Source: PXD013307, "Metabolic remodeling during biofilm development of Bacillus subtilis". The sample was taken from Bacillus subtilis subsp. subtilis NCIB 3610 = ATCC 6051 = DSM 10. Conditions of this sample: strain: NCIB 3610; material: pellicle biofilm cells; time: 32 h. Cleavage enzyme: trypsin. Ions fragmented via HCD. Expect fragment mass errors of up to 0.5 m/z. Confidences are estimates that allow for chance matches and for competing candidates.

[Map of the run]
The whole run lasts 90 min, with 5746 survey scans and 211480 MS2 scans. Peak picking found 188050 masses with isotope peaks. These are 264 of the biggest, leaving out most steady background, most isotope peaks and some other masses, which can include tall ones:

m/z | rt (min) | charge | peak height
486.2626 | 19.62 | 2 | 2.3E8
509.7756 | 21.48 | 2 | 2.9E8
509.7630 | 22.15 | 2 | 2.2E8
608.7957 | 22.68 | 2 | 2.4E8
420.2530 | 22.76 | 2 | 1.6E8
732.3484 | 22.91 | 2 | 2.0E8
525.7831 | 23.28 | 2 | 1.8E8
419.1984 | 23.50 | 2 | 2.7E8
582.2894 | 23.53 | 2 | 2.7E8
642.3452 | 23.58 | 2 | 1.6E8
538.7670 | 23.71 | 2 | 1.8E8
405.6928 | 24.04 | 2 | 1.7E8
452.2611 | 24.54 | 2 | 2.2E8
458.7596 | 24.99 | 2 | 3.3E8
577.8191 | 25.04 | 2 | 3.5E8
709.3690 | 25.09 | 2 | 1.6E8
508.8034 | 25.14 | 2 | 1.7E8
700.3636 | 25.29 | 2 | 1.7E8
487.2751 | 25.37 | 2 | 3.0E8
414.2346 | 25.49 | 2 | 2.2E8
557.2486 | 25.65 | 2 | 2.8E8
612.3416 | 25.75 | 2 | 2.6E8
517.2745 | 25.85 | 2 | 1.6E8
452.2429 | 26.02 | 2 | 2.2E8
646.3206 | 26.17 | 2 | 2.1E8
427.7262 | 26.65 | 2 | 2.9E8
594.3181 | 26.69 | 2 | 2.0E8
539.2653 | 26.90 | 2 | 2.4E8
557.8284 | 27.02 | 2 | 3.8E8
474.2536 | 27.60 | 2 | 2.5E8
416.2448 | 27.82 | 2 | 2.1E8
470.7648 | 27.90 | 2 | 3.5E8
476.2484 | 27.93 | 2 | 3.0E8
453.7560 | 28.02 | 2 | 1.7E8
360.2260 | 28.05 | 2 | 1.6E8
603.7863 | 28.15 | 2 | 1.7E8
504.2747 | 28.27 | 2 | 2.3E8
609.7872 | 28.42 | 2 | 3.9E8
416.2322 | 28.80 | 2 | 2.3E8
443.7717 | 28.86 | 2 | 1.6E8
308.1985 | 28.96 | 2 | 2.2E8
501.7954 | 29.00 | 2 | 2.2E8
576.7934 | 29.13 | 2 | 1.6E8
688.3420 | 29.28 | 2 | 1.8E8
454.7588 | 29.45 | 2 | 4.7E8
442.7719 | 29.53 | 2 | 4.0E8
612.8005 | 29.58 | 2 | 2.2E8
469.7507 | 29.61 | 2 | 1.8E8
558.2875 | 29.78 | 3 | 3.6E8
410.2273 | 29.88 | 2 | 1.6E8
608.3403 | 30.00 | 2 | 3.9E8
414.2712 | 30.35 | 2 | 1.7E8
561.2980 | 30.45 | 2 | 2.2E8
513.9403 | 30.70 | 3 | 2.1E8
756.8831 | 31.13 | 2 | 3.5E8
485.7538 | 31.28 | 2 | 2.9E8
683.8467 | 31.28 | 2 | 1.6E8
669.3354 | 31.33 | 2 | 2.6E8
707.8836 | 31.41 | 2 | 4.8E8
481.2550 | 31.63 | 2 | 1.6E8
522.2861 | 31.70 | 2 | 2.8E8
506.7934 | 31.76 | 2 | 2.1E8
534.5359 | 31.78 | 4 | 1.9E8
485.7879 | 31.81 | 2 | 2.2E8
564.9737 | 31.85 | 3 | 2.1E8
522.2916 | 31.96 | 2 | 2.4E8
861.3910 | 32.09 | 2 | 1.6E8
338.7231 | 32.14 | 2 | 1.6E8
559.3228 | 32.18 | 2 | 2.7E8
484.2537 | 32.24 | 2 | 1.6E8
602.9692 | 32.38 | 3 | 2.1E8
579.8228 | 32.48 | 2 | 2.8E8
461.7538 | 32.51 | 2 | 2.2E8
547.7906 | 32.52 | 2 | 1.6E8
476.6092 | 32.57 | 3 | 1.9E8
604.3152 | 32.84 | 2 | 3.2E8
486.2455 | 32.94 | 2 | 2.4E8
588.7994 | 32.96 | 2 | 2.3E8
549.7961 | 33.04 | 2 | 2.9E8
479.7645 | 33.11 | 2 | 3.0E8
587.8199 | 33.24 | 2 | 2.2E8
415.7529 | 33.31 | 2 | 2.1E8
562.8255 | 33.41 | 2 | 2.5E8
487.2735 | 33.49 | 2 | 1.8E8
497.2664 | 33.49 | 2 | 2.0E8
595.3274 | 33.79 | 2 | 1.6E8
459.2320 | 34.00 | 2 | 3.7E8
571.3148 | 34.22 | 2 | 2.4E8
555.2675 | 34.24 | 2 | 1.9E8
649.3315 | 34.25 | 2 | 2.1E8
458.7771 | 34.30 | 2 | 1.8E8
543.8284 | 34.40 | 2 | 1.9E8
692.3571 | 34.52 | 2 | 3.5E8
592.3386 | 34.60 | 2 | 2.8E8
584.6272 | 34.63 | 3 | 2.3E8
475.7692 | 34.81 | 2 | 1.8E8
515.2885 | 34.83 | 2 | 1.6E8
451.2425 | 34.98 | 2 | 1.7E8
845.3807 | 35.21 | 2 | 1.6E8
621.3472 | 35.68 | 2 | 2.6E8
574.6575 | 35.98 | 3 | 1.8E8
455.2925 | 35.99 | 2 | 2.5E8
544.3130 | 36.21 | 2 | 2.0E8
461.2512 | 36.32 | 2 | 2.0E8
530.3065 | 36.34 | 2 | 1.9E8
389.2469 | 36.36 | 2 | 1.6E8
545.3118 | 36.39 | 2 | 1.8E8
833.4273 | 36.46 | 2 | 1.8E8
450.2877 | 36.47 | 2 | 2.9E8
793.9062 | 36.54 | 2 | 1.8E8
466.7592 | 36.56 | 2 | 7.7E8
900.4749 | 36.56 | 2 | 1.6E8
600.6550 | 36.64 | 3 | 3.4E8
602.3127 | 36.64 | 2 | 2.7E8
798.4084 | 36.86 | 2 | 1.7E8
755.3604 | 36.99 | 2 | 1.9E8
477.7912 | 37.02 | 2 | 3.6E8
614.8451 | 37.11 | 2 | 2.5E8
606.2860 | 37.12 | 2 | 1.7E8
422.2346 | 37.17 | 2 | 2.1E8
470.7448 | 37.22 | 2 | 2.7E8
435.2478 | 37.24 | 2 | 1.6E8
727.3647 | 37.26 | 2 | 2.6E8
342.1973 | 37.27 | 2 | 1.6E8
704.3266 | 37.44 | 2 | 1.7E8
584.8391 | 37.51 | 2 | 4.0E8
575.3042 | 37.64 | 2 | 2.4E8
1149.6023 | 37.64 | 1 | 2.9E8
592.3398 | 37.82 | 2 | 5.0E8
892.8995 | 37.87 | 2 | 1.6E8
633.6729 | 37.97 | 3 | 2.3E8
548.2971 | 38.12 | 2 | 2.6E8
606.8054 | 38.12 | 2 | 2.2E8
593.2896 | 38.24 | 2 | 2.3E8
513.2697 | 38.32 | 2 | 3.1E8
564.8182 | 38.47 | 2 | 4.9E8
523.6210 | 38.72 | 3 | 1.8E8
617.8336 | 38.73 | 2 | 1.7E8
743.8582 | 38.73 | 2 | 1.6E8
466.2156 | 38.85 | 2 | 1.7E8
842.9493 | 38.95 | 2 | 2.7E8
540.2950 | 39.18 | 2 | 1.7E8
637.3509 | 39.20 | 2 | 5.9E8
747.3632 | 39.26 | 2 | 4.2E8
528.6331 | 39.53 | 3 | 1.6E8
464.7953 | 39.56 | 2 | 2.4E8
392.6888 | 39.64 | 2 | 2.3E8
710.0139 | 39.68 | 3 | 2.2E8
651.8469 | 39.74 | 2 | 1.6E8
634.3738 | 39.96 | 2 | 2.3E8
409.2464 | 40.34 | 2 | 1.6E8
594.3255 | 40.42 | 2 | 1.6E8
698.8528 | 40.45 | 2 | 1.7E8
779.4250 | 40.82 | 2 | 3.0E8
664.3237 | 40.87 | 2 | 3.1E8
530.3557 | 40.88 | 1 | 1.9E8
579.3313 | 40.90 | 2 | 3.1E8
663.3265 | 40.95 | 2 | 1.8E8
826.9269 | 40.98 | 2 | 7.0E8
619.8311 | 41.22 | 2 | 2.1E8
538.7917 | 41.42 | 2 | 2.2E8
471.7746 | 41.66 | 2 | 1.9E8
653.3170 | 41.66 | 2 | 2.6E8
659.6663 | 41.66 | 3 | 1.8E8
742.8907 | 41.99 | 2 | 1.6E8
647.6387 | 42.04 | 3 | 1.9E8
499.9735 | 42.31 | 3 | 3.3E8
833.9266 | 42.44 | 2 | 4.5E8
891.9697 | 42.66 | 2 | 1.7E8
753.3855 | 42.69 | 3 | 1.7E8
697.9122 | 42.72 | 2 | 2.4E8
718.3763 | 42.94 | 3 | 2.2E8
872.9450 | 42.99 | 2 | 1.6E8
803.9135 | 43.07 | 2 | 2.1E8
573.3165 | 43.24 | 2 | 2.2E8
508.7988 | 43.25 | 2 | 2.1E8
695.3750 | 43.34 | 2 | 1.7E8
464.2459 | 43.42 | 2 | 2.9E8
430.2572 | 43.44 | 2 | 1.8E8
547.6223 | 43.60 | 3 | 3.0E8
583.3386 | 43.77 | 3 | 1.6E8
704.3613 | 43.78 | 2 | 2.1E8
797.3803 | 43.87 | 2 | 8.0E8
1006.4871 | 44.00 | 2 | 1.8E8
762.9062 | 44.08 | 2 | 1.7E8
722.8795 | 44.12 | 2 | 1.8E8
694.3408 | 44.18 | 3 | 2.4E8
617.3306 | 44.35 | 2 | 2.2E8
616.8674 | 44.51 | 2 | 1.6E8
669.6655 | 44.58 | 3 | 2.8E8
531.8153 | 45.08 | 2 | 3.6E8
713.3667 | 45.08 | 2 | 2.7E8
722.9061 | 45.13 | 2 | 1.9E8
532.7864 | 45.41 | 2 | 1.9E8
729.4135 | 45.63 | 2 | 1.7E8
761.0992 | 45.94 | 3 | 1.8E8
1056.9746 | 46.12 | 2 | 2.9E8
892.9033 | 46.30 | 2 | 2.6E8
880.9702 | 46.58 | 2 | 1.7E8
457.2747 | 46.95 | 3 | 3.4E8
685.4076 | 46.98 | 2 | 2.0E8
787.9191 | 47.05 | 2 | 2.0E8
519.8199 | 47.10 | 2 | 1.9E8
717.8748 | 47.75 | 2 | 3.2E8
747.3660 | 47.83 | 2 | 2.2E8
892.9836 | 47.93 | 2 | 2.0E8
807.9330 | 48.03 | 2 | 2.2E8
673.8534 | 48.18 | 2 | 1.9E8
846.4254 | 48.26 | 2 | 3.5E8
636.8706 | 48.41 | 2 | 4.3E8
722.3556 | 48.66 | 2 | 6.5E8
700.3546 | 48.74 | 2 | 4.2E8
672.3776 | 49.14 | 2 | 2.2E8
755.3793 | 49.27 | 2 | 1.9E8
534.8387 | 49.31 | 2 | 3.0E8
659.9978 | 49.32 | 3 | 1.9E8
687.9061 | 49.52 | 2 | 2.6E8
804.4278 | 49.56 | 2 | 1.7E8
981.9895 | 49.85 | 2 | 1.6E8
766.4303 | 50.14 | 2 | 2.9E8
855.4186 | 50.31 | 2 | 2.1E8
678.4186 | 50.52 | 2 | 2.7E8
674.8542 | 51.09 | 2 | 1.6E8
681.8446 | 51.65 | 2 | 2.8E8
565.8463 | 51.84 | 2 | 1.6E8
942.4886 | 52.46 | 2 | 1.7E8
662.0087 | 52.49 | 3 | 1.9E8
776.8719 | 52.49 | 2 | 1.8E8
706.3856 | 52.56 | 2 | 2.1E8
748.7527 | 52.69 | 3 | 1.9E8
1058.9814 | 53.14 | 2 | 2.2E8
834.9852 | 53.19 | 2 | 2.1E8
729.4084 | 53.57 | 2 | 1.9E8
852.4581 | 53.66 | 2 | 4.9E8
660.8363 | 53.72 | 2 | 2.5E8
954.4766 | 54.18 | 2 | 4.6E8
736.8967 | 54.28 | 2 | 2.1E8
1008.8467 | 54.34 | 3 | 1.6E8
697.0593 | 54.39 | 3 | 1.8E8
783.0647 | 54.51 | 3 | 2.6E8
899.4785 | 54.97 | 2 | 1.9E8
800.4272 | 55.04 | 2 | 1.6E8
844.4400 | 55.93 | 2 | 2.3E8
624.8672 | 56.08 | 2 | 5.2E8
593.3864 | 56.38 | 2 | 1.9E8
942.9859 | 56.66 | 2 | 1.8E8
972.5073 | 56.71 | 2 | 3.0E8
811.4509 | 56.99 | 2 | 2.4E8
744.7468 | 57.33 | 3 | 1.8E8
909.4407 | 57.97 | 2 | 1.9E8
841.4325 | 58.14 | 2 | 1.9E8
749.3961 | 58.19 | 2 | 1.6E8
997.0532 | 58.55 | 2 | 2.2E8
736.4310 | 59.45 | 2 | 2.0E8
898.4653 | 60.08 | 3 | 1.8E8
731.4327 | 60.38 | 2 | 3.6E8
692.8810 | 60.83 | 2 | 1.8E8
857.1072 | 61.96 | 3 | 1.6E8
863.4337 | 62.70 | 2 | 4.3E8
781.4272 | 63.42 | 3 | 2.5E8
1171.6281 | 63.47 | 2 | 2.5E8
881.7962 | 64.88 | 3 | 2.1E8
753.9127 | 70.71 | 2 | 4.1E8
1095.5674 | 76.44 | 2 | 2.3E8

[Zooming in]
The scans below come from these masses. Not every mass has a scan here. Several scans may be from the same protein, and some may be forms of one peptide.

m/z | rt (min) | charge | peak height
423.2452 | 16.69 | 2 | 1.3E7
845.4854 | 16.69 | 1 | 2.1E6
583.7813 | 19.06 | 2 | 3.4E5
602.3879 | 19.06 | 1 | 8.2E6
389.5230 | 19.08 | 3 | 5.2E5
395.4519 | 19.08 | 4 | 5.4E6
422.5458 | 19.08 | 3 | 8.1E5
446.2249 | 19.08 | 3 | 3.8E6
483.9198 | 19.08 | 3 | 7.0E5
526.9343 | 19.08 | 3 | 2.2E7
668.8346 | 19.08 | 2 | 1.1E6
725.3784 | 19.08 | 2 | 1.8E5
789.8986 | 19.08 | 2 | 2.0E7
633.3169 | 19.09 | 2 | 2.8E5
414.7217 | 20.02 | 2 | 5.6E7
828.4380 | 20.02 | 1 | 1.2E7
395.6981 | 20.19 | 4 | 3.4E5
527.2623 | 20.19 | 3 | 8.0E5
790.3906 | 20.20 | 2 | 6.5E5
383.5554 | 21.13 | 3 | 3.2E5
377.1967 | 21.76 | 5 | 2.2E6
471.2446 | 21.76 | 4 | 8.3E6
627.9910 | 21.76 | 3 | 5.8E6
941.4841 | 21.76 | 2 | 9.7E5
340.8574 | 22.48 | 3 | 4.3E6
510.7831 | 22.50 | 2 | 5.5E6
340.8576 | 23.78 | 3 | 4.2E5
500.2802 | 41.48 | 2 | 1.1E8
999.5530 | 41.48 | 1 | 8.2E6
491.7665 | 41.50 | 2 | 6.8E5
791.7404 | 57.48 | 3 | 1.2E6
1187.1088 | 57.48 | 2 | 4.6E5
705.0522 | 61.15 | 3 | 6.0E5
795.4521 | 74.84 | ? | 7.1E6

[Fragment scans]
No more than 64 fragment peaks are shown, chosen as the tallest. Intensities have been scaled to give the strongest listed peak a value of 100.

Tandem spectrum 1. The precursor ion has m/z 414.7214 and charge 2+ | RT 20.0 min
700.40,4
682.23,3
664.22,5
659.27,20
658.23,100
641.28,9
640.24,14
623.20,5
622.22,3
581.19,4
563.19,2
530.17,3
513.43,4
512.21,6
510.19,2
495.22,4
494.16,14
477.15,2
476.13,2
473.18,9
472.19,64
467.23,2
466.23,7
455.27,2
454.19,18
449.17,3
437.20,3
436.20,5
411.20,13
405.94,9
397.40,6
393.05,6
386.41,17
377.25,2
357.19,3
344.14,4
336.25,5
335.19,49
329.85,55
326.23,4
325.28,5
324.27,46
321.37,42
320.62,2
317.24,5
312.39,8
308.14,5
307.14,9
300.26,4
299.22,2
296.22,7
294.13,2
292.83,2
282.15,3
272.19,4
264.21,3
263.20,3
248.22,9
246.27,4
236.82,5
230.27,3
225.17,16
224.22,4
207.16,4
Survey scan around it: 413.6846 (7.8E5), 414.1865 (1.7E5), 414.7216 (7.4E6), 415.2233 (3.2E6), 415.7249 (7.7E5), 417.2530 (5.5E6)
Peptide matches:
1) GLWHSTK (secure)
From: Uncharacterized protein YxbC (yxbC, P46327)
Assignments:
248.22,y2
335.19,y3
472.19,y4
658.23,y5
329.85,y5(2+)
386.41,y6(2+)
357.19,b3
494.16,b4
581.19,b5
682.23,b6
454.19,y4-H2O
640.24,y5-H2O
563.19,b5-H2O
664.22,b6-H2O
405.94,p-H2O(2+)
473.18,y4 iso1
495.22,b4 iso1
659.27,y5 iso1

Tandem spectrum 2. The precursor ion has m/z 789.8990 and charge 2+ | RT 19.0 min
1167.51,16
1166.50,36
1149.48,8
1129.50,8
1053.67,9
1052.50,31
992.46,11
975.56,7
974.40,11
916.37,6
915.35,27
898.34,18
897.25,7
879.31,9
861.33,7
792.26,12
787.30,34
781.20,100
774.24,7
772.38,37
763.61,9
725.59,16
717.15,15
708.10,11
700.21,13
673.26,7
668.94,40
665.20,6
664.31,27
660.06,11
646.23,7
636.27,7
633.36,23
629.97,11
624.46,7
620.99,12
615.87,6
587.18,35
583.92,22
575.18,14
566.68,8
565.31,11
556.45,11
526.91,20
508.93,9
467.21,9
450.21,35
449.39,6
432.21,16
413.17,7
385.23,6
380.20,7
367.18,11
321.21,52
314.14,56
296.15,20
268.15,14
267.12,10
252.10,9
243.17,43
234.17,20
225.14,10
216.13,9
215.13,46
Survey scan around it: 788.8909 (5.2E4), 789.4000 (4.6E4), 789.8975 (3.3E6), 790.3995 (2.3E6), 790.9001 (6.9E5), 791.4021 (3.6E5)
Peptide matches:
1) ELAVNHQSLHESSK (secure)
From: Uncharacterized protein YxbC (yxbC, P46327)
Assignments:
234.17,y2
321.21,y3
450.21,y4
587.18,y5
700.21,y6
787.30,y7
915.35,y8
1052.50,y9
526.91,y9(2+)
1166.50,y10
583.92,y10(2+)
633.36,y11(2+)
668.94,y12(2+)
725.59,y13(2+)
243.17,b2
314.14,b3
413.17,b4
664.31,b6
792.26,b7
879.31,b8
992.46,b9
1129.50,b10
565.31,b10(2+)
629.97,b11(2+)
673.26,b12(2+)
432.21,y4-H2O
897.25,y8-H2O
898.34,y8-NH3
449.39,y8-H2O(2+)
1149.48,y10-NH3
624.46,y11-H2O(2+)
225.14,b2-H2O
296.15,b3-H2O
646.23,b6-H2O
774.24,b7-H2O
861.33,b8-H2O
974.40,b9-H2O
215.13,a2
385.23,a4
636.27,a6
781.20,p-H2O(2+)
665.20,b6 iso1
916.37,y8 iso1
1053.67,y9 iso1
1167.51,y10 iso1

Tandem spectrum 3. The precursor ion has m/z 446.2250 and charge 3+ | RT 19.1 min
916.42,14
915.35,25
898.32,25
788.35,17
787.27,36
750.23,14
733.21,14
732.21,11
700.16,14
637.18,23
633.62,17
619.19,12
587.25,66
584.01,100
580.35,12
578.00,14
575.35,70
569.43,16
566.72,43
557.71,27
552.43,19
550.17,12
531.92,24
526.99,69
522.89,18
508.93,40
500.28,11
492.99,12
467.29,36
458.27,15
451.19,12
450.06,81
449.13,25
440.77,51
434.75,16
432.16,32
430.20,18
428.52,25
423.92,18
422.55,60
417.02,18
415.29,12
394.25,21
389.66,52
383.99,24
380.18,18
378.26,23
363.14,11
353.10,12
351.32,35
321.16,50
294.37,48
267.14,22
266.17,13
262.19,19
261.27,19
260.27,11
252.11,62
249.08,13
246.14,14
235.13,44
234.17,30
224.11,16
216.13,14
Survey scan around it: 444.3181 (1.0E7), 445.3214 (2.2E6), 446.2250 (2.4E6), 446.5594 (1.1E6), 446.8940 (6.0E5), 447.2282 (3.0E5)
Against scan 2, this peptide measures about 242.13 Da lighter. The two peak together, so the shorter may have broken off the longer in the ion source. Shared peaks include scan 2's y4, y5, y6, y7, y8, y9(2+), y10(2+) and y11(2+). Moved by the same mass, divided by the ion's charge: scan 2's b7 to 550.17 (b5 here), b8 to 637.18 (b6 here), b9 to 750.23 (b7 here), b11(2+) to 508.93 (b9(2+) here), b12(2+) to 552.43 (b10(2+) here).
Peptide matches:
1) AVNHQSLHESSK (secure)
From: Uncharacterized protein YxbC (yxbC, P46327)
Assignments:
234.17,y2
321.16,y3
450.06,y4
587.25,y5
294.37,y5(2+)
700.16,y6
787.27,y7
915.35,y8
458.27,y8(2+)
526.99,y9(2+)
584.01,y10(2+)
389.66,y10(3+)
633.62,y11(2+)
550.17,b5
637.18,b6
750.23,b7
508.93,b9(2+)
552.43,b10(2+)
216.13,y2-H2O
267.14,b3-H2O
394.25,y7(2+) or a4
451.19,y4 iso1
788.35,y7 iso1
916.42,y8 iso1

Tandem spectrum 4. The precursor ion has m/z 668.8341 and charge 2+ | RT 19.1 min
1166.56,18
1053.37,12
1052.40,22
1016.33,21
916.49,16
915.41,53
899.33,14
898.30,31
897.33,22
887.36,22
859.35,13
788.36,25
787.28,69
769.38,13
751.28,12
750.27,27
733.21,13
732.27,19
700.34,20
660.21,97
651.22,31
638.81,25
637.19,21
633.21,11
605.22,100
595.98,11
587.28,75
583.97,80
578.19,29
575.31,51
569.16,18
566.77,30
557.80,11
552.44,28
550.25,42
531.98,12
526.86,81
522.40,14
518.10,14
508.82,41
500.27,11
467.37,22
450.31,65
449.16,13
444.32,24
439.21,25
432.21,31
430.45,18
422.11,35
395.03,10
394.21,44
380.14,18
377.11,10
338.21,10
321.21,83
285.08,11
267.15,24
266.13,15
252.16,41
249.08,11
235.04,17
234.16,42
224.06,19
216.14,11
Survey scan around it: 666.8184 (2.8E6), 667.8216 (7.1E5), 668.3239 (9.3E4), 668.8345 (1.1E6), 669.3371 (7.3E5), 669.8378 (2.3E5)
The same neutral mass as scan 3, in a different charge state and at about the same time. Recurring here: that scan's y3, y4, y5, y6, y7, y8, y9(2+) and y10(2+).
Peptide matches:
1) AVNHQSLHESSK (secure)
From: Uncharacterized protein YxbC (yxbC, P46327)
Assignments:
234.16,y2
321.21,y3
450.31,y4
587.28,y5
700.34,y6
787.28,y7
915.41,y8
1052.40,y9
526.86,y9(2+)
1166.56,y10
583.97,y10(2+)
285.08,b3
422.11,b4
550.25,b5
637.19,b6
750.27,b7
887.36,b8
1016.33,b9
508.82,b9(2+)
552.44,b10(2+)
216.14,y2-H2O
569.16,y5-H2O
769.38,y7-H2O
897.33,y8-H2O
267.15,b3-H2O
732.27,b7-H2O
522.40,a5
394.21,y7(2+) or a4
660.21,p-H2O(2+)
751.28,b7 iso1
788.36,y7 iso1
916.49,y8 iso1
1053.37,y9 iso1

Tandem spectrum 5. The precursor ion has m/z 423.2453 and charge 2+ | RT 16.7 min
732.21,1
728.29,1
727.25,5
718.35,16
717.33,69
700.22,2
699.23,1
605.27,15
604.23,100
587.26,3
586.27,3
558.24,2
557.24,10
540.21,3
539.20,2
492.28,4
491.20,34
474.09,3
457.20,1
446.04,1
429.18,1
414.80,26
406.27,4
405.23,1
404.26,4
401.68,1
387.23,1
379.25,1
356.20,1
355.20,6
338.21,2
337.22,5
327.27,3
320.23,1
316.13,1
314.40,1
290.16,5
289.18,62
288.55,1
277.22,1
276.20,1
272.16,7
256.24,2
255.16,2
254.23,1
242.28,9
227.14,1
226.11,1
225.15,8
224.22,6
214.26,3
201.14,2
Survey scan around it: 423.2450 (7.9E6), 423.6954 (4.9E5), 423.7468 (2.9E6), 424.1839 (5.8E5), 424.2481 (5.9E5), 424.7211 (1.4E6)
Peptide matches:
1) KLISDNR (secure)
From: Uncharacterized protein YxbC (yxbC, P46327)
Assignments:
289.18,y2
404.26,y3
491.20,y4
604.23,y5
717.33,y6
242.28,b2
355.20,b3
557.24,b5
272.16,y2-NH3
474.09,y4-NH3
586.27,y5-H2O
587.26,y5-NH3
224.22,b2-H2O
225.15,b2-NH3
337.22,b3-H2O
540.21,b5-NH3
214.26,a2
327.27,a3
356.20,b3 iso1
405.23,y3 iso1
492.28,y4 iso1
558.24,b5 iso1
605.27,y5 iso1
718.35,y6 iso1

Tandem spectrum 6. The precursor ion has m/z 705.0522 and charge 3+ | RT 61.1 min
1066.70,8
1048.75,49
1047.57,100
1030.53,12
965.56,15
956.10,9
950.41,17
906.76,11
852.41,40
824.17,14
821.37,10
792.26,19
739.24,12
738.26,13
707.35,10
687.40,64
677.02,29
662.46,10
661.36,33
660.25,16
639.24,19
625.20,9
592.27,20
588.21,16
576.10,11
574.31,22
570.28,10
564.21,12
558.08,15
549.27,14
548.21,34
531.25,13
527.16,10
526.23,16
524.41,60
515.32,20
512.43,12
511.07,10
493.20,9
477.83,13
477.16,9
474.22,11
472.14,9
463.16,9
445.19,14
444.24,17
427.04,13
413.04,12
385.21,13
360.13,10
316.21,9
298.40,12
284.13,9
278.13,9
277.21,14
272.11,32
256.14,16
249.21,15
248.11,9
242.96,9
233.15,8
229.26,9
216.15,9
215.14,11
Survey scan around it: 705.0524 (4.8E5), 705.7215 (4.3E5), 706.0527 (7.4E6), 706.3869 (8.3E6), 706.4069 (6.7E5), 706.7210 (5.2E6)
Peptide matches:
1) LPDAEIVNLTPGTMLYLPR (secure)
From: Uncharacterized protein YxbC (yxbC, P46327)
Assignments:
272.11,y2
385.21,y3
548.21,y4
661.36,y5
792.26,y6
950.41,y8
1047.57,y9
524.41,y9(2+)
526.23,b5
639.24,b6
852.41,b8
965.56,b9
1066.70,b10
531.25,y4-NH3
738.26,b7 or y13(2+)
549.27,y4 iso1
662.46,y5 iso1
1048.75,y9 iso1

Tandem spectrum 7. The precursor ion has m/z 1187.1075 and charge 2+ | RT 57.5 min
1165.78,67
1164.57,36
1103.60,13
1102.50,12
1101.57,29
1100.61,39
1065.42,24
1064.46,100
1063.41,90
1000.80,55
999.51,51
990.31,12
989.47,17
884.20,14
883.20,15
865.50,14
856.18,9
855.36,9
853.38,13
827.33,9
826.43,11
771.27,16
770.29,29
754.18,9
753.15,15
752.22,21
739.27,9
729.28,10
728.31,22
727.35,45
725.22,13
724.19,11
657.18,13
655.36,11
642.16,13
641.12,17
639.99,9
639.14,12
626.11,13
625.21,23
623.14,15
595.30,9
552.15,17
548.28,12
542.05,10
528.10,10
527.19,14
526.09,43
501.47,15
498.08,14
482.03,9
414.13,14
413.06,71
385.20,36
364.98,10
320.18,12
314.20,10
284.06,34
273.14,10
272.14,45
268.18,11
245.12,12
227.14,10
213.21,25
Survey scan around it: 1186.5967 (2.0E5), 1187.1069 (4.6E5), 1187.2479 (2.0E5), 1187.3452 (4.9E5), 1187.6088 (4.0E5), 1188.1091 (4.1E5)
Relative to scan 6, this peptide measures about 260.07 Da heavier. The peaks in common include that scan's y2, y3 and y4.
Peptide matches:
1) EDLPDAEIVNLTPGTM(ox)LYLPR (secure)
From: Uncharacterized protein YxbC (yxbC, P46327)
Assignments:
272.14,y2
385.20,y3
548.28,y4
1063.41,y9
1164.57,y10
245.12,b2
641.12,b6
770.29,b7
552.15,b5-H2O
623.14,b6-H2O
752.22,b7-H2O
855.36,a8
771.27,b7 iso1

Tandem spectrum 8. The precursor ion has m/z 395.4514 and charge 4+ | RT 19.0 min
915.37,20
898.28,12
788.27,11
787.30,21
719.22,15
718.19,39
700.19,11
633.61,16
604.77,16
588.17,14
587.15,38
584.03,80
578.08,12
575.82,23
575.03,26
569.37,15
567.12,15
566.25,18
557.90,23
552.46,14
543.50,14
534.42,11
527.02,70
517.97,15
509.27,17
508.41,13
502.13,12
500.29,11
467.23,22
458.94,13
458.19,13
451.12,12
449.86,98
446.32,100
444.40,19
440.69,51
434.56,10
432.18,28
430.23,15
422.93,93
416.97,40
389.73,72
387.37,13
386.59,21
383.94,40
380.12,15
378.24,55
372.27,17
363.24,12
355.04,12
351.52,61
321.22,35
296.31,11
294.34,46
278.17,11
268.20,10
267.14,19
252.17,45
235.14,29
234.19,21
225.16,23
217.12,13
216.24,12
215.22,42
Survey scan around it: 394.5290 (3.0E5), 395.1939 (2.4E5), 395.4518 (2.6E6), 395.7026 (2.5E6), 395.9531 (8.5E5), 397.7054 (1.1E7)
Same neutral mass as scan 2, in a different charge state and at about the same time. The peaks in common include that scan's y3, y4, y5, y6, y7, y8 and y10(2+).
Peptide matches:
1) ELAVNHQSLHESSK (secure)
From: Uncharacterized protein YxbC (yxbC, P46327)
Assignments:
321.22,y3
449.86,y4
587.15,y5
700.19,y6
787.30,y7
915.37,y8
458.19,y8(2+)
351.52,y9(3+)
584.03,y10(2+)
389.73,y10(3+)
446.32,y12(3+)
440.69,b8(2+)
527.02,b5 or y9(2+)
588.17,y5 iso1
788.27,y7 iso1

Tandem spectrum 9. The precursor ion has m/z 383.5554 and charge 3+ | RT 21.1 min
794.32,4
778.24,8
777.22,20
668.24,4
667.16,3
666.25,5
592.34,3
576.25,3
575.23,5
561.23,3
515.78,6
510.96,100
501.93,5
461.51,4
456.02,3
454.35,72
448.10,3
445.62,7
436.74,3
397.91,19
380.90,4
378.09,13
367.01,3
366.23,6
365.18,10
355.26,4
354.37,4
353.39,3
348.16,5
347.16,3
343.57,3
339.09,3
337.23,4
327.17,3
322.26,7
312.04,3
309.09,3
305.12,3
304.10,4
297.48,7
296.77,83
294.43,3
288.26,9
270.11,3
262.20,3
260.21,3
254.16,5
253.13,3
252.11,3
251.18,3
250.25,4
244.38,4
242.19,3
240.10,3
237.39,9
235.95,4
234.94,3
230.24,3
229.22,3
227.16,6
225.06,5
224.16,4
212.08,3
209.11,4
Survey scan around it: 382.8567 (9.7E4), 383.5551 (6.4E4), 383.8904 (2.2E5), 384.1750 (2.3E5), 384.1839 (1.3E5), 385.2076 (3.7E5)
Relative to scan 5, this peptide measures about 303.17 Da heavier. The peaks in common include that scan's b2 and b3. Shifted by that mass: that scan's y2 to 592.34 (y4 here), y4 to 794.32 (y6 here).
Peptide matches:
1) KLISDNRFR (secure)
From: Uncharacterized protein YxbC (yxbC, P46327)
Assignments:
322.26,y2
592.34,y4
296.77,y4(2+)
794.32,y6
397.91,y6(2+)
454.35,y7(2+)
510.96,y8(2+)
242.19,b2
355.26,b3
777.22,y6-NH3
778.24,y6-NH3 iso1

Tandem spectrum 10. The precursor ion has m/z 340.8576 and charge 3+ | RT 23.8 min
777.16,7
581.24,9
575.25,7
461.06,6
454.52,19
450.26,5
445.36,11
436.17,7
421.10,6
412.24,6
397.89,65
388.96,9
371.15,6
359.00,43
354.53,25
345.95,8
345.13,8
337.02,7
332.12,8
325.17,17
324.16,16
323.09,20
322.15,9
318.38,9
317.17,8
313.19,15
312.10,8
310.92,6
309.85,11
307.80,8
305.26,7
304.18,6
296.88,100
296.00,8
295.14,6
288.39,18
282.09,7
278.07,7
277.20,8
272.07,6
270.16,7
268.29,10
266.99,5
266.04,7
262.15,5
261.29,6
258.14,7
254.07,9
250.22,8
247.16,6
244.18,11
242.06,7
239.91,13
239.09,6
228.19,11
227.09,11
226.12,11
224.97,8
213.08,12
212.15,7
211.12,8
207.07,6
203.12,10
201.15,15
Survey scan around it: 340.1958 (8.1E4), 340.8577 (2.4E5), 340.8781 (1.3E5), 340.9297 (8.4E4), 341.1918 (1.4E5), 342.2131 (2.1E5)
Relative to scan 9, the neutral mass is about 128.09 Da lighter. The peaks in common include that scan's y2, y4(2+), y6(2+) and y7(2+).
Peptide matches:
1) LISDNRFR (secure)
From: Uncharacterized protein YxbC (yxbC, P46327)
Assignments:
322.15,y2
239.91,y3(2+)
296.88,y4(2+)
354.53,y5(2+)
397.89,y6(2+)
454.52,y7(2+)
445.36,y7-H2O(2+)

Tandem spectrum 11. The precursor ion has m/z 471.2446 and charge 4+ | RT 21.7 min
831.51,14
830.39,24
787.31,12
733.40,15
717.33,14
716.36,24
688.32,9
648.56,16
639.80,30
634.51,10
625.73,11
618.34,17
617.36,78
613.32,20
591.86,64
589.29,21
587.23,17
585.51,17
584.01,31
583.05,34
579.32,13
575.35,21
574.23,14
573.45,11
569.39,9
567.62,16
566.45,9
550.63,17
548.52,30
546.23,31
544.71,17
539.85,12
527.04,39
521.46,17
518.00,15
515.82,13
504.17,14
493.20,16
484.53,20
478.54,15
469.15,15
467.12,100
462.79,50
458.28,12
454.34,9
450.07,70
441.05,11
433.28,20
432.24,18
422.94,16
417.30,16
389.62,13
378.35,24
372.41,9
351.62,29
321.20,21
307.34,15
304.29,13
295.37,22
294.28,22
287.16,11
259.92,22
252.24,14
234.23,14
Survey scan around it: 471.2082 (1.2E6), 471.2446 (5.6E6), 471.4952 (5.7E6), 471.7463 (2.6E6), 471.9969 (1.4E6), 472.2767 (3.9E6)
Compared with scan 2, this peptide measures about 303.17 Da heavier. Shared peaks include that scan's y2, y3, y4, y5 and y7. Moved by the same mass: scan 2's b2 to 546.23 (b4 here), b3 to 617.36 (b5 here), b4 to 716.36 (b6 here).
Peptide matches:
1) FRELAVNHQSLHESSK (secure)
From: Uncharacterized protein YxbC (yxbC, P46327)
Assignments:
234.23,y2
321.20,y3
450.07,y4
587.23,y5
787.31,y7
458.28,y8(2+)
546.23,b4
617.36,b5
716.36,b6
830.39,b7
548.52,b9(2+)
591.86,b10(2+)
648.56,b11(2+)
527.04,y9(2+) or y14(3+)
618.34,b5 iso1
717.33,b6 iso1
831.51,b7 iso1

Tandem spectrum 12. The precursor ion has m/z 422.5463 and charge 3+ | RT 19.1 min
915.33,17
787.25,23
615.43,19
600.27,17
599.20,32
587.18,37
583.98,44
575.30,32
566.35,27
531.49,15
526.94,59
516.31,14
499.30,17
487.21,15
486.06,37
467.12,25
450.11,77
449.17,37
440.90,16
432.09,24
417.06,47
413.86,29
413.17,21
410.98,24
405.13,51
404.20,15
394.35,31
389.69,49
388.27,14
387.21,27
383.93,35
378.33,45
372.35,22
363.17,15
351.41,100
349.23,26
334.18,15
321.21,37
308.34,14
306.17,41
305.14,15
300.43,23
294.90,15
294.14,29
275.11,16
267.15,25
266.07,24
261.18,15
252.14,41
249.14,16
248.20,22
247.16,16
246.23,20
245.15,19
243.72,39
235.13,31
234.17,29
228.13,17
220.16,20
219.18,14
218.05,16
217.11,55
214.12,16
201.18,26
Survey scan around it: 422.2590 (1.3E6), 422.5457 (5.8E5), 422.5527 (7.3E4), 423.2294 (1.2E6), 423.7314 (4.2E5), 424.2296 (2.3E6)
Relative to scan 3, the neutral mass is about 71.04 Da lighter. The two peak together, so the shorter may have broken off the longer in the ion source. Shared peaks include scan 3's y4, y5, y5(2+), y7, y8, y9(2+), y10(2+) and y10(3+). Shifted by that mass: that scan's b6 to 566.35 (b5 here).
Peptide matches:
1) VNHQSLHESSK (secure)
From: Uncharacterized protein YxbC (yxbC, P46327)
Assignments:
234.17,y2
321.21,y3
450.11,y4
587.18,y5
294.14,y5(2+)
787.25,y7
394.35,y7(2+)
915.33,y8
306.17,y8(3+)
526.94,y9(2+)
583.98,y10(2+)
389.69,y10(3+)
214.12,b2
566.35,b5
334.18,b3-NH3

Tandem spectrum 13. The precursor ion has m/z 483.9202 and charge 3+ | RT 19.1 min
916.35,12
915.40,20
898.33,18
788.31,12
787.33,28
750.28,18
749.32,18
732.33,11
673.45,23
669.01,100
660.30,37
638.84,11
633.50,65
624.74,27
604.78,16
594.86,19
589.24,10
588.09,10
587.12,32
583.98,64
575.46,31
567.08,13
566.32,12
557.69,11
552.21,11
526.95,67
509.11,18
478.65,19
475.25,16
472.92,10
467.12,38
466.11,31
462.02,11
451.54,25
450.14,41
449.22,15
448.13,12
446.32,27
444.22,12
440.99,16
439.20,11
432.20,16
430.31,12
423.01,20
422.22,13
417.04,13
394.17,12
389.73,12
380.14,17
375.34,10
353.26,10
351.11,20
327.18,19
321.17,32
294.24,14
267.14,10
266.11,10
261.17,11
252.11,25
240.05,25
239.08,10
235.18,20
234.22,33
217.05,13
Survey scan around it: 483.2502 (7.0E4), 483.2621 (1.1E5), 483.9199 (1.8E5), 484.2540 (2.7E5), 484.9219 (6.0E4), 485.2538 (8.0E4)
Against scan 4, this peptide measures about 113.09 Da heavier. The two peak together, so the shorter may have broken off the longer in the ion source. Shared peaks include scan 4's y3, y4, y5, y7, y8, y9(2+) and y10(2+). Moved by the same mass: scan 4's b6 to 750.28 (b7 here).
Peptide matches:
1) LAVNHQSLHESSK (secure)
From: Uncharacterized protein YxbC (yxbC, P46327)
Assignments:
321.17,y3
450.14,y4
587.12,y5
294.24,y5(2+)
787.33,y7
394.17,y7(2+)
915.40,y8
526.95,y9(2+)
583.98,y10(2+)
633.50,y11(2+)
669.01,y12(2+)
750.28,b7
217.05,y2-NH3
266.11,b3-H2O
380.14,b4-H2O
732.33,b7-H2O
234.22,y2 or y6(3+)
432.20,b8(2+) or y4-H2O
588.09,y5 iso1
788.31,y7 iso1
916.35,y8 iso1

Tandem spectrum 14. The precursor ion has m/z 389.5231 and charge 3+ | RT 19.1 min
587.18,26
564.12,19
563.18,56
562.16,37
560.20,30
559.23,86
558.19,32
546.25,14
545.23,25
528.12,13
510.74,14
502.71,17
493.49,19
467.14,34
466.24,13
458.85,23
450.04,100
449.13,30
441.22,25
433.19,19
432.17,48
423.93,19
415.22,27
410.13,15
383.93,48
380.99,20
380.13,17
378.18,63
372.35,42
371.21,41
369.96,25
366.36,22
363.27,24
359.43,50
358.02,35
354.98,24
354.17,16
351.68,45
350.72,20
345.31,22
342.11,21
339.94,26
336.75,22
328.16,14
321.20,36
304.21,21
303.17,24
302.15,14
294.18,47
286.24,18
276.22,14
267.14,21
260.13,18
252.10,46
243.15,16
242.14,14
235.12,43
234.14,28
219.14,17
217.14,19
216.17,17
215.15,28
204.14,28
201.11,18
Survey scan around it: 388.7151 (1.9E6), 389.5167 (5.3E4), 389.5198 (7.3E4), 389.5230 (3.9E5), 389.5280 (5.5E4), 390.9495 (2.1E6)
Compared with scan 12, the neutral mass is about 99.07 Da lighter. The two peak together, so the shorter may have broken off the longer in the ion source. Shared peaks include scan 12's y3, y5 and y5(2+).
Peptide matches:
1) NHQSLHESSK (secure)
From: Uncharacterized protein YxbC (yxbC, P46327)
Assignments:
321.20,y3
587.18,y5
294.18,y5(2+)
252.10,b2
380.13,b3
359.43,b6(2+)
423.93,b7(2+)
510.74,b9(2+)
303.17,y3-H2O
467.14,b4 or b8(2+)

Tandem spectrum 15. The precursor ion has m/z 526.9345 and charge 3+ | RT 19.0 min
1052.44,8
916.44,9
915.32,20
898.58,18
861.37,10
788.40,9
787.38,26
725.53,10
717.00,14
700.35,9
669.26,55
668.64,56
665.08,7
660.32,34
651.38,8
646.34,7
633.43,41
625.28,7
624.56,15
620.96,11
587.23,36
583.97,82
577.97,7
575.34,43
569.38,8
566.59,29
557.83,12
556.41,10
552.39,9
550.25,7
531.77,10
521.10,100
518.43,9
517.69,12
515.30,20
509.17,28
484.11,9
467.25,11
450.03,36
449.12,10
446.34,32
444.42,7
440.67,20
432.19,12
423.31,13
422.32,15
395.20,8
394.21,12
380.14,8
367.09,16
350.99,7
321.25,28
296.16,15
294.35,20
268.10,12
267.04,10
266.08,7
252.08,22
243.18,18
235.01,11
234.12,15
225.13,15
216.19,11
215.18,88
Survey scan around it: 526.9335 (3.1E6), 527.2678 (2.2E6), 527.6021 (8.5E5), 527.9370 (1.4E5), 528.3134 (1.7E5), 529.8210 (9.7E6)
Same neutral mass as scan 2, at another charge and at about the same time. The peaks in common include that scan's y6, y7, y8, y9, y10(2+), y11(2+), y12(2+) and y13(2+).
Peptide matches:
1) ELAVNHQSLHESSK (secure)
From: Uncharacterized protein YxbC (yxbC, P46327)
Assignments:
234.12,y2
321.25,y3
450.03,y4
587.23,y5
294.35,y5(2+)
700.35,y6
350.99,y6(2+)
787.38,y7
394.21,y7(2+)
915.32,y8
1052.44,y9
583.97,y10(2+)
633.43,y11(2+)
668.64,y12(2+)
446.34,y12(3+)
725.53,y13(2+)
484.11,y13(3+)
243.18,b2
717.00,b13(2+)
432.19,y4-H2O
569.38,y5-H2O
225.13,b2-H2O
296.16,b3-H2O
509.17,b5-H2O
646.34,b6-H2O
861.37,b8-H2O
556.41,b10-H2O(2+)
620.96,b11-H2O(2+)
215.18,a2
521.10,p-H2O(3+)
788.40,y7 iso1
916.44,y8 iso1

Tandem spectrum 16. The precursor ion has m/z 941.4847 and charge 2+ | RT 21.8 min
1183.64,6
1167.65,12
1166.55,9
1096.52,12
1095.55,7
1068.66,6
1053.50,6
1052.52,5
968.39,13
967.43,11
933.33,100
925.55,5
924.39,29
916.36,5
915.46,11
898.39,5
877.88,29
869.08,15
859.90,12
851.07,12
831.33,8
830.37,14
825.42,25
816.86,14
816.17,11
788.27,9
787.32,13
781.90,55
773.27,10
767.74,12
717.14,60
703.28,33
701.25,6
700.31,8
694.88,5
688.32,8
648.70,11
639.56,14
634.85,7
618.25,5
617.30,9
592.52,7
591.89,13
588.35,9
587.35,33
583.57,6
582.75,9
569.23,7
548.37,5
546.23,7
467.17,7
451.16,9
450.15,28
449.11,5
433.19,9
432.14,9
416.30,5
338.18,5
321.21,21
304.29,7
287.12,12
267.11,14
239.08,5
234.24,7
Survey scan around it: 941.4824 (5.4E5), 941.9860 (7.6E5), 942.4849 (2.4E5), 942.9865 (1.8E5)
The same neutral mass as scan 11, at another charge and at about the same time. Shared peaks include that scan's b5, b7, b10(2+), y2, y3, y4, y5 and y7.
Peptide matches:
1) FRELAVNHQSLHESSK (secure)
From: Uncharacterized protein YxbC (yxbC, P46327)
Assignments:
234.24,y2
321.21,y3
450.15,y4
587.35,y5
700.31,y6
787.32,y7
915.46,y8
1052.52,y9
1166.55,y10
433.19,b3
546.23,b4
617.30,b5
830.37,b7
967.43,b8
1095.55,b9
591.89,b10(2+)
717.14,b12(2+)
432.14,y4-H2O
569.23,y5-H2O
898.39,y8-NH3
287.12,b2-NH3
688.32,a6
933.33,p-NH3(2+)
451.16,y4 iso1
588.35,y5 iso1
831.33,b7 iso1
916.36,y8 iso1

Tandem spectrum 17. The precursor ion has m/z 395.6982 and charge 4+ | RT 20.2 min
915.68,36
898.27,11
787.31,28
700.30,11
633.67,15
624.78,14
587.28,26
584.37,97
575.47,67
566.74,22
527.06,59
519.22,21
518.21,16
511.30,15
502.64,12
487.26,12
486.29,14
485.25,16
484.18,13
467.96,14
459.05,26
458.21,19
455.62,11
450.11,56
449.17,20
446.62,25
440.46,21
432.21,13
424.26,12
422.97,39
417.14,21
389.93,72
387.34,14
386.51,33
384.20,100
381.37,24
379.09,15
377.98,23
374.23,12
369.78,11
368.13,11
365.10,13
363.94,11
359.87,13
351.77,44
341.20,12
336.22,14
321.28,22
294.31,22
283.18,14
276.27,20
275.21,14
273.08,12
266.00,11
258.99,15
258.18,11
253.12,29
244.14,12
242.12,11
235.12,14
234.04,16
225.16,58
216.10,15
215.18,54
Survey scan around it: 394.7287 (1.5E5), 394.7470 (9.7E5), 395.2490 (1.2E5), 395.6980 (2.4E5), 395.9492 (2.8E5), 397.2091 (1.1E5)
Compared with scan 2, the neutral mass is about 0.98 Da heavier. Recurring here: that scan's y3, y4, y5, y6, y7, y8, y9(2+) and y10(2+).
Peptide matches:
1) ELAVN(deam)HQSLHESSK (probable)
From: Uncharacterized protein YxbC (yxbC, P46327)
Assignments:
234.04,y2
321.28,y3
450.11,y4
587.28,y5
700.30,y6
787.31,y7
915.68,y8
458.21,y8(2+)
527.06,y9(2+)
351.77,y9(3+)
584.37,y10(2+)
389.93,y10(3+)
422.97,y11(3+)
225.16,b2-H2O
215.18,a2

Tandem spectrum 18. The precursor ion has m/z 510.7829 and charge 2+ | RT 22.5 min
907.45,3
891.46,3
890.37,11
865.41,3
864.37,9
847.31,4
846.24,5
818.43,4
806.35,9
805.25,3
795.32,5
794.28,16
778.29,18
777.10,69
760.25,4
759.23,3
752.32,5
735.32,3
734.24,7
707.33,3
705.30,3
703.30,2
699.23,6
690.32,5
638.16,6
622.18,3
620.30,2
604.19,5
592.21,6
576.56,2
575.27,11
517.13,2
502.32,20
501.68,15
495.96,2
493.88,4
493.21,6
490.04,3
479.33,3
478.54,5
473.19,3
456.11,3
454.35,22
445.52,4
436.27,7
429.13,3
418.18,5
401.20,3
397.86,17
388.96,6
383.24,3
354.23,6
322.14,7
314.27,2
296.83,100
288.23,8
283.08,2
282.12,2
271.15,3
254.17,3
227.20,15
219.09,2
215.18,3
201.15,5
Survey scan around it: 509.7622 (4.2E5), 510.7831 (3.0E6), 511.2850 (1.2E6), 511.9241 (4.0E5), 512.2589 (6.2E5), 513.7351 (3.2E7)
The same neutral mass as scan 10, at another charge. The peaks in common include that scan's y2, y4(2+), y6(2+) and y7(2+).
Peptide matches:
1) LISDNRFR (secure)
From: Uncharacterized protein YxbC (yxbC, P46327)
Assignments:
322.14,y2
592.21,y4
296.83,y4(2+)
707.33,y5
794.28,y6
397.86,y6(2+)
907.45,y7
454.35,y7(2+)
227.20,b2
429.13,b4
699.23,b6
846.24,b7
575.27,y4-NH3
690.32,y5-NH3
890.37,y7-NH3
501.68,p-H2O(2+)
795.32,y6 iso1
891.46,y7-NH3 iso1

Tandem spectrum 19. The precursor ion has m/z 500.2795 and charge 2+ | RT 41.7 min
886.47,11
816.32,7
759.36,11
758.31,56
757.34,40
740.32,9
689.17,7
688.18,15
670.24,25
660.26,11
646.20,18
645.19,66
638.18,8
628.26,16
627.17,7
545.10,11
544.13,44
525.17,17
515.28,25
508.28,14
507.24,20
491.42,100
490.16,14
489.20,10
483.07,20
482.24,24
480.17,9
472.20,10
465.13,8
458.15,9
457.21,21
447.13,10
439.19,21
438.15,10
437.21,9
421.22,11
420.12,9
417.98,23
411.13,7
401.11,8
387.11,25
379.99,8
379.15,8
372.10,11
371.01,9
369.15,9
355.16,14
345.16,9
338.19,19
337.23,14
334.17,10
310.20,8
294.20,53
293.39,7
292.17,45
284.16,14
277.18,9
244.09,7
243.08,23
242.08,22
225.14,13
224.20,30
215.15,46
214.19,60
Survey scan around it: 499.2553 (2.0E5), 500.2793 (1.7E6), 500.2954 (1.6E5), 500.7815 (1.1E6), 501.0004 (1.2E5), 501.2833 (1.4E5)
Peptide matches:
1) QLLTSYKF (secure)
From: Uncharacterized protein YxbC (yxbC, P46327)
Assignments:
294.20,y2
457.21,y3
544.13,y4
645.19,y5
758.31,y6
242.08,b2
355.16,b3
627.17,y5-H2O
628.26,y5-NH3
740.32,y6-H2O
337.23,b3-H2O
338.19,b3-NH3
438.15,b4-H2O
525.17,b5-H2O
816.32,b7-H2O
214.19,a2
439.19,y3-H2O or b4-NH3
491.42,p-H2O(2+)
545.10,y4 iso1
646.20,y5 iso1
759.36,y6 iso1

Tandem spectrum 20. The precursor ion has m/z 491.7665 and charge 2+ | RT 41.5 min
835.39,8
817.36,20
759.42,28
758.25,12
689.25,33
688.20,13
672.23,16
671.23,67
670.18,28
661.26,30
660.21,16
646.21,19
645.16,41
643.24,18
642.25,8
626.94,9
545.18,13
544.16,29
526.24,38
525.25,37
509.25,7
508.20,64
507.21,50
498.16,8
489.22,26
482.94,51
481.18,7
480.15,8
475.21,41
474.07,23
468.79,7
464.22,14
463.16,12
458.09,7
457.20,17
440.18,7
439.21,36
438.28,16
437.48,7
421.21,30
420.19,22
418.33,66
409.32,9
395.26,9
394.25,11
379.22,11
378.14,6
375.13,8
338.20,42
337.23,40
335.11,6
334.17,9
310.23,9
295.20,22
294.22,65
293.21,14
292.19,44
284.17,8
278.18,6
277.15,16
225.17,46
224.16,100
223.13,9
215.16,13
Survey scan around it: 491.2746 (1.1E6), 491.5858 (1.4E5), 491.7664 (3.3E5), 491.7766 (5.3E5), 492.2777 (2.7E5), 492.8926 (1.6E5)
Relative to scan 19, this peptide measures about 17.03 Da lighter. Shared peaks include scan 19's y2, y3, y4, y5 and y6. Moved by the same mass: that scan's b3 to 338.20.
Peptide matches:
1) (pyro)-QLLTSYKF (secure)
From: Uncharacterized protein YxbC (yxbC, P46327)
Assignments:
294.22,y2
457.20,y3
544.16,y4
645.16,y5
758.25,y6
338.20,b3
526.24,b5
689.25,b6
817.36,b7
277.15,y2-NH3
421.21,b4-H2O
508.20,b5-H2O
310.23,a3
439.21,b4 or y3-H2O
482.94,p-H2O(2+)
458.09,y3 iso1
545.18,y4 iso1
646.21,y5 iso1

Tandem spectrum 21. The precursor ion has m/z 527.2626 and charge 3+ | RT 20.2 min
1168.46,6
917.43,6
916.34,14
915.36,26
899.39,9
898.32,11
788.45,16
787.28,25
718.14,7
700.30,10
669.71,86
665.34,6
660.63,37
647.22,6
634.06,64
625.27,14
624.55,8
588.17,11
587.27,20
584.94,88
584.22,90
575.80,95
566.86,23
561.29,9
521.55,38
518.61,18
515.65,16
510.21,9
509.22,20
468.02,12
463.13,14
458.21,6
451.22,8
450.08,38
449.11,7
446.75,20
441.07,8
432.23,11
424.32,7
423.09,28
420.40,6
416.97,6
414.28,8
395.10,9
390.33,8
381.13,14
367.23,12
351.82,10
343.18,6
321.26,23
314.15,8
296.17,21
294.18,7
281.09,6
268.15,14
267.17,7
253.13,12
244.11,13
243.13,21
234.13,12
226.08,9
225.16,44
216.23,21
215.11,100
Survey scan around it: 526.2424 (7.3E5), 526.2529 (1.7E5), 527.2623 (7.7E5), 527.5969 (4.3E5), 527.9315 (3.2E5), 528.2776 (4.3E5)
The same neutral mass as scan 17, at another charge and at about the same time. Shared peaks include scan 17's y5, y6, y7, y8, y8(2+), y9(3+), y10(2+) and y11(3+).
Peptide matches:
1) ELAVN(deam)HQSLHESSK (favoured)
2) ELAVNHQ(deam)SLHESSK (outside chance)
Localization is not certain.
From: Uncharacterized protein YxbC (yxbC, P46327)
Assignments (best match):
234.13,y2
321.26,y3
450.08,y4
587.27,y5
294.18,y5(2+)
700.30,y6
787.28,y7
915.36,y8
458.21,y8(2+)
351.82,y9(3+)
584.22,y10(2+)
634.06,y11(2+)
423.09,y11(3+)
669.71,y12(2+)
446.75,y12(3+)
243.13,b2
314.15,b3
665.34,b6
225.16,b2-H2O
296.17,b3-H2O
395.10,b4-H2O
647.22,b6-H2O
215.11,a2
521.55,p-H2O(3+)
451.22,y4 iso1
788.45,y7 iso1
916.34,y8 iso1

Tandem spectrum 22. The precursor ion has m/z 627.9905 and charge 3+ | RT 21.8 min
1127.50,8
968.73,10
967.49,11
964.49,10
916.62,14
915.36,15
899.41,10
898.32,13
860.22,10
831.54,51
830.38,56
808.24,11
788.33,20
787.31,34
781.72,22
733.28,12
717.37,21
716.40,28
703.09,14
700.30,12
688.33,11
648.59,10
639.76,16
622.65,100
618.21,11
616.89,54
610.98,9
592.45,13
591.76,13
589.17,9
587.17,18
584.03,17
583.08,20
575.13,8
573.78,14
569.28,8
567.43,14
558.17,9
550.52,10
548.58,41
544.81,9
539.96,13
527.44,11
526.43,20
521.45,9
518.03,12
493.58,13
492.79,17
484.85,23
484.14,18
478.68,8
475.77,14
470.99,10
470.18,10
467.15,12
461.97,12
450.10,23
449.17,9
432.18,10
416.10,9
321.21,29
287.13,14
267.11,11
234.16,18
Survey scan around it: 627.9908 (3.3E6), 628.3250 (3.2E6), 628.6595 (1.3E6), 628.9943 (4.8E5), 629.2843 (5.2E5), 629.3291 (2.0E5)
The same neutral mass as scan 11, at another charge and at about the same time. Shared peaks include scan 11's b9(2+), b10(2+), b11(2+), y2, y3, y4, y5 and y7.
Peptide matches:
1) FRELAVNHQSLHESSK (secure)
From: Uncharacterized protein YxbC (yxbC, P46327)
Assignments:
234.16,y2
321.21,y3
450.10,y4
587.17,y5
700.30,y6
787.31,y7
915.36,y8
830.38,b7
967.49,b8
548.58,b9(2+)
591.76,b10(2+)
648.59,b11(2+)
432.18,y4-H2O
688.33,a6
484.14,b8(2+) or y13(3+)
716.40,b6 or y13-H2O(2+)
788.33,y7 iso1

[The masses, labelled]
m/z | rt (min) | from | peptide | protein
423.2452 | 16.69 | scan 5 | KLISDNR | yxbC
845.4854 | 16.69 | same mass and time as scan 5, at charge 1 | KLISDNR | yxbC
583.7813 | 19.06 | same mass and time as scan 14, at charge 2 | NHQSLHESSK | yxbC
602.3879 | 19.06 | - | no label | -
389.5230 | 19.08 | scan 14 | NHQSLHESSK | yxbC
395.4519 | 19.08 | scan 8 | ELAVNHQSLHESSK | yxbC
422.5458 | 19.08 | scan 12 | VNHQSLHESSK | yxbC
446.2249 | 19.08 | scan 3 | AVNHQSLHESSK | yxbC
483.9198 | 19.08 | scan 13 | LAVNHQSLHESSK | yxbC
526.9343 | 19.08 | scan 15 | ELAVNHQSLHESSK | yxbC
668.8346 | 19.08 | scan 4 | AVNHQSLHESSK | yxbC
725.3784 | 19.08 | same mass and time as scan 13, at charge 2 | LAVNHQSLHESSK | yxbC
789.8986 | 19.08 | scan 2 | ELAVNHQSLHESSK | yxbC
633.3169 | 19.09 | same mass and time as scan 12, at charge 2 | VNHQSLHESSK | yxbC
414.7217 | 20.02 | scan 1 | GLWHSTK | yxbC
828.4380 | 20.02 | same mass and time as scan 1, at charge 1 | GLWHSTK | yxbC
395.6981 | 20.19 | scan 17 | ELAVN(deam)HQSLHESSK | yxbC
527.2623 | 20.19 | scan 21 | ELAVN(deam)HQSLHESSK (site uncertain) | yxbC
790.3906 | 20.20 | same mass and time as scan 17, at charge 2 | ELAVN(deam)HQSLHESSK | yxbC
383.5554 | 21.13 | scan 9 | KLISDNRFR | yxbC
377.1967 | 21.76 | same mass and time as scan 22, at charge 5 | FRELAVNHQSLHESSK | yxbC
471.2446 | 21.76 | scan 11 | FRELAVNHQSLHESSK | yxbC
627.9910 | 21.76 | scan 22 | FRELAVNHQSLHESSK | yxbC
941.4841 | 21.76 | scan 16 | FRELAVNHQSLHESSK | yxbC
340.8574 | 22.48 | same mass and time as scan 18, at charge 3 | LISDNRFR | yxbC
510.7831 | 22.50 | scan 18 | LISDNRFR | yxbC
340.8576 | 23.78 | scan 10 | LISDNRFR | yxbC
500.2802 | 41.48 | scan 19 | QLLTSYKF | yxbC
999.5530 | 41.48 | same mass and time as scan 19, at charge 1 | QLLTSYKF | yxbC
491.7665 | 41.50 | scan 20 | (pyro)-QLLTSYKF | yxbC
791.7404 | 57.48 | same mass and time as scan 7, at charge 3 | EDLPDAEIVNLTPGTM(ox)LYLPR | yxbC
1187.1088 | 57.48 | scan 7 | EDLPDAEIVNLTPGTM(ox)LYLPR | yxbC
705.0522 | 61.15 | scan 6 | LPDAEIVNLTPGTMLYLPR | yxbC
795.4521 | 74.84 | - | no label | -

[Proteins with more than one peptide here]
- Scans 1, 2, 3, 4, 5, 6, 7, 8, 9, 10, 11, 12, 13, 14, 15, 16, 17, 18, 19, 20, 21 and 22: 13 peptides of Uncharacterized protein YxbC (yxbC, P46327). These scans cover residues 200-227, 255-277 and 323-330 of its 330 residues.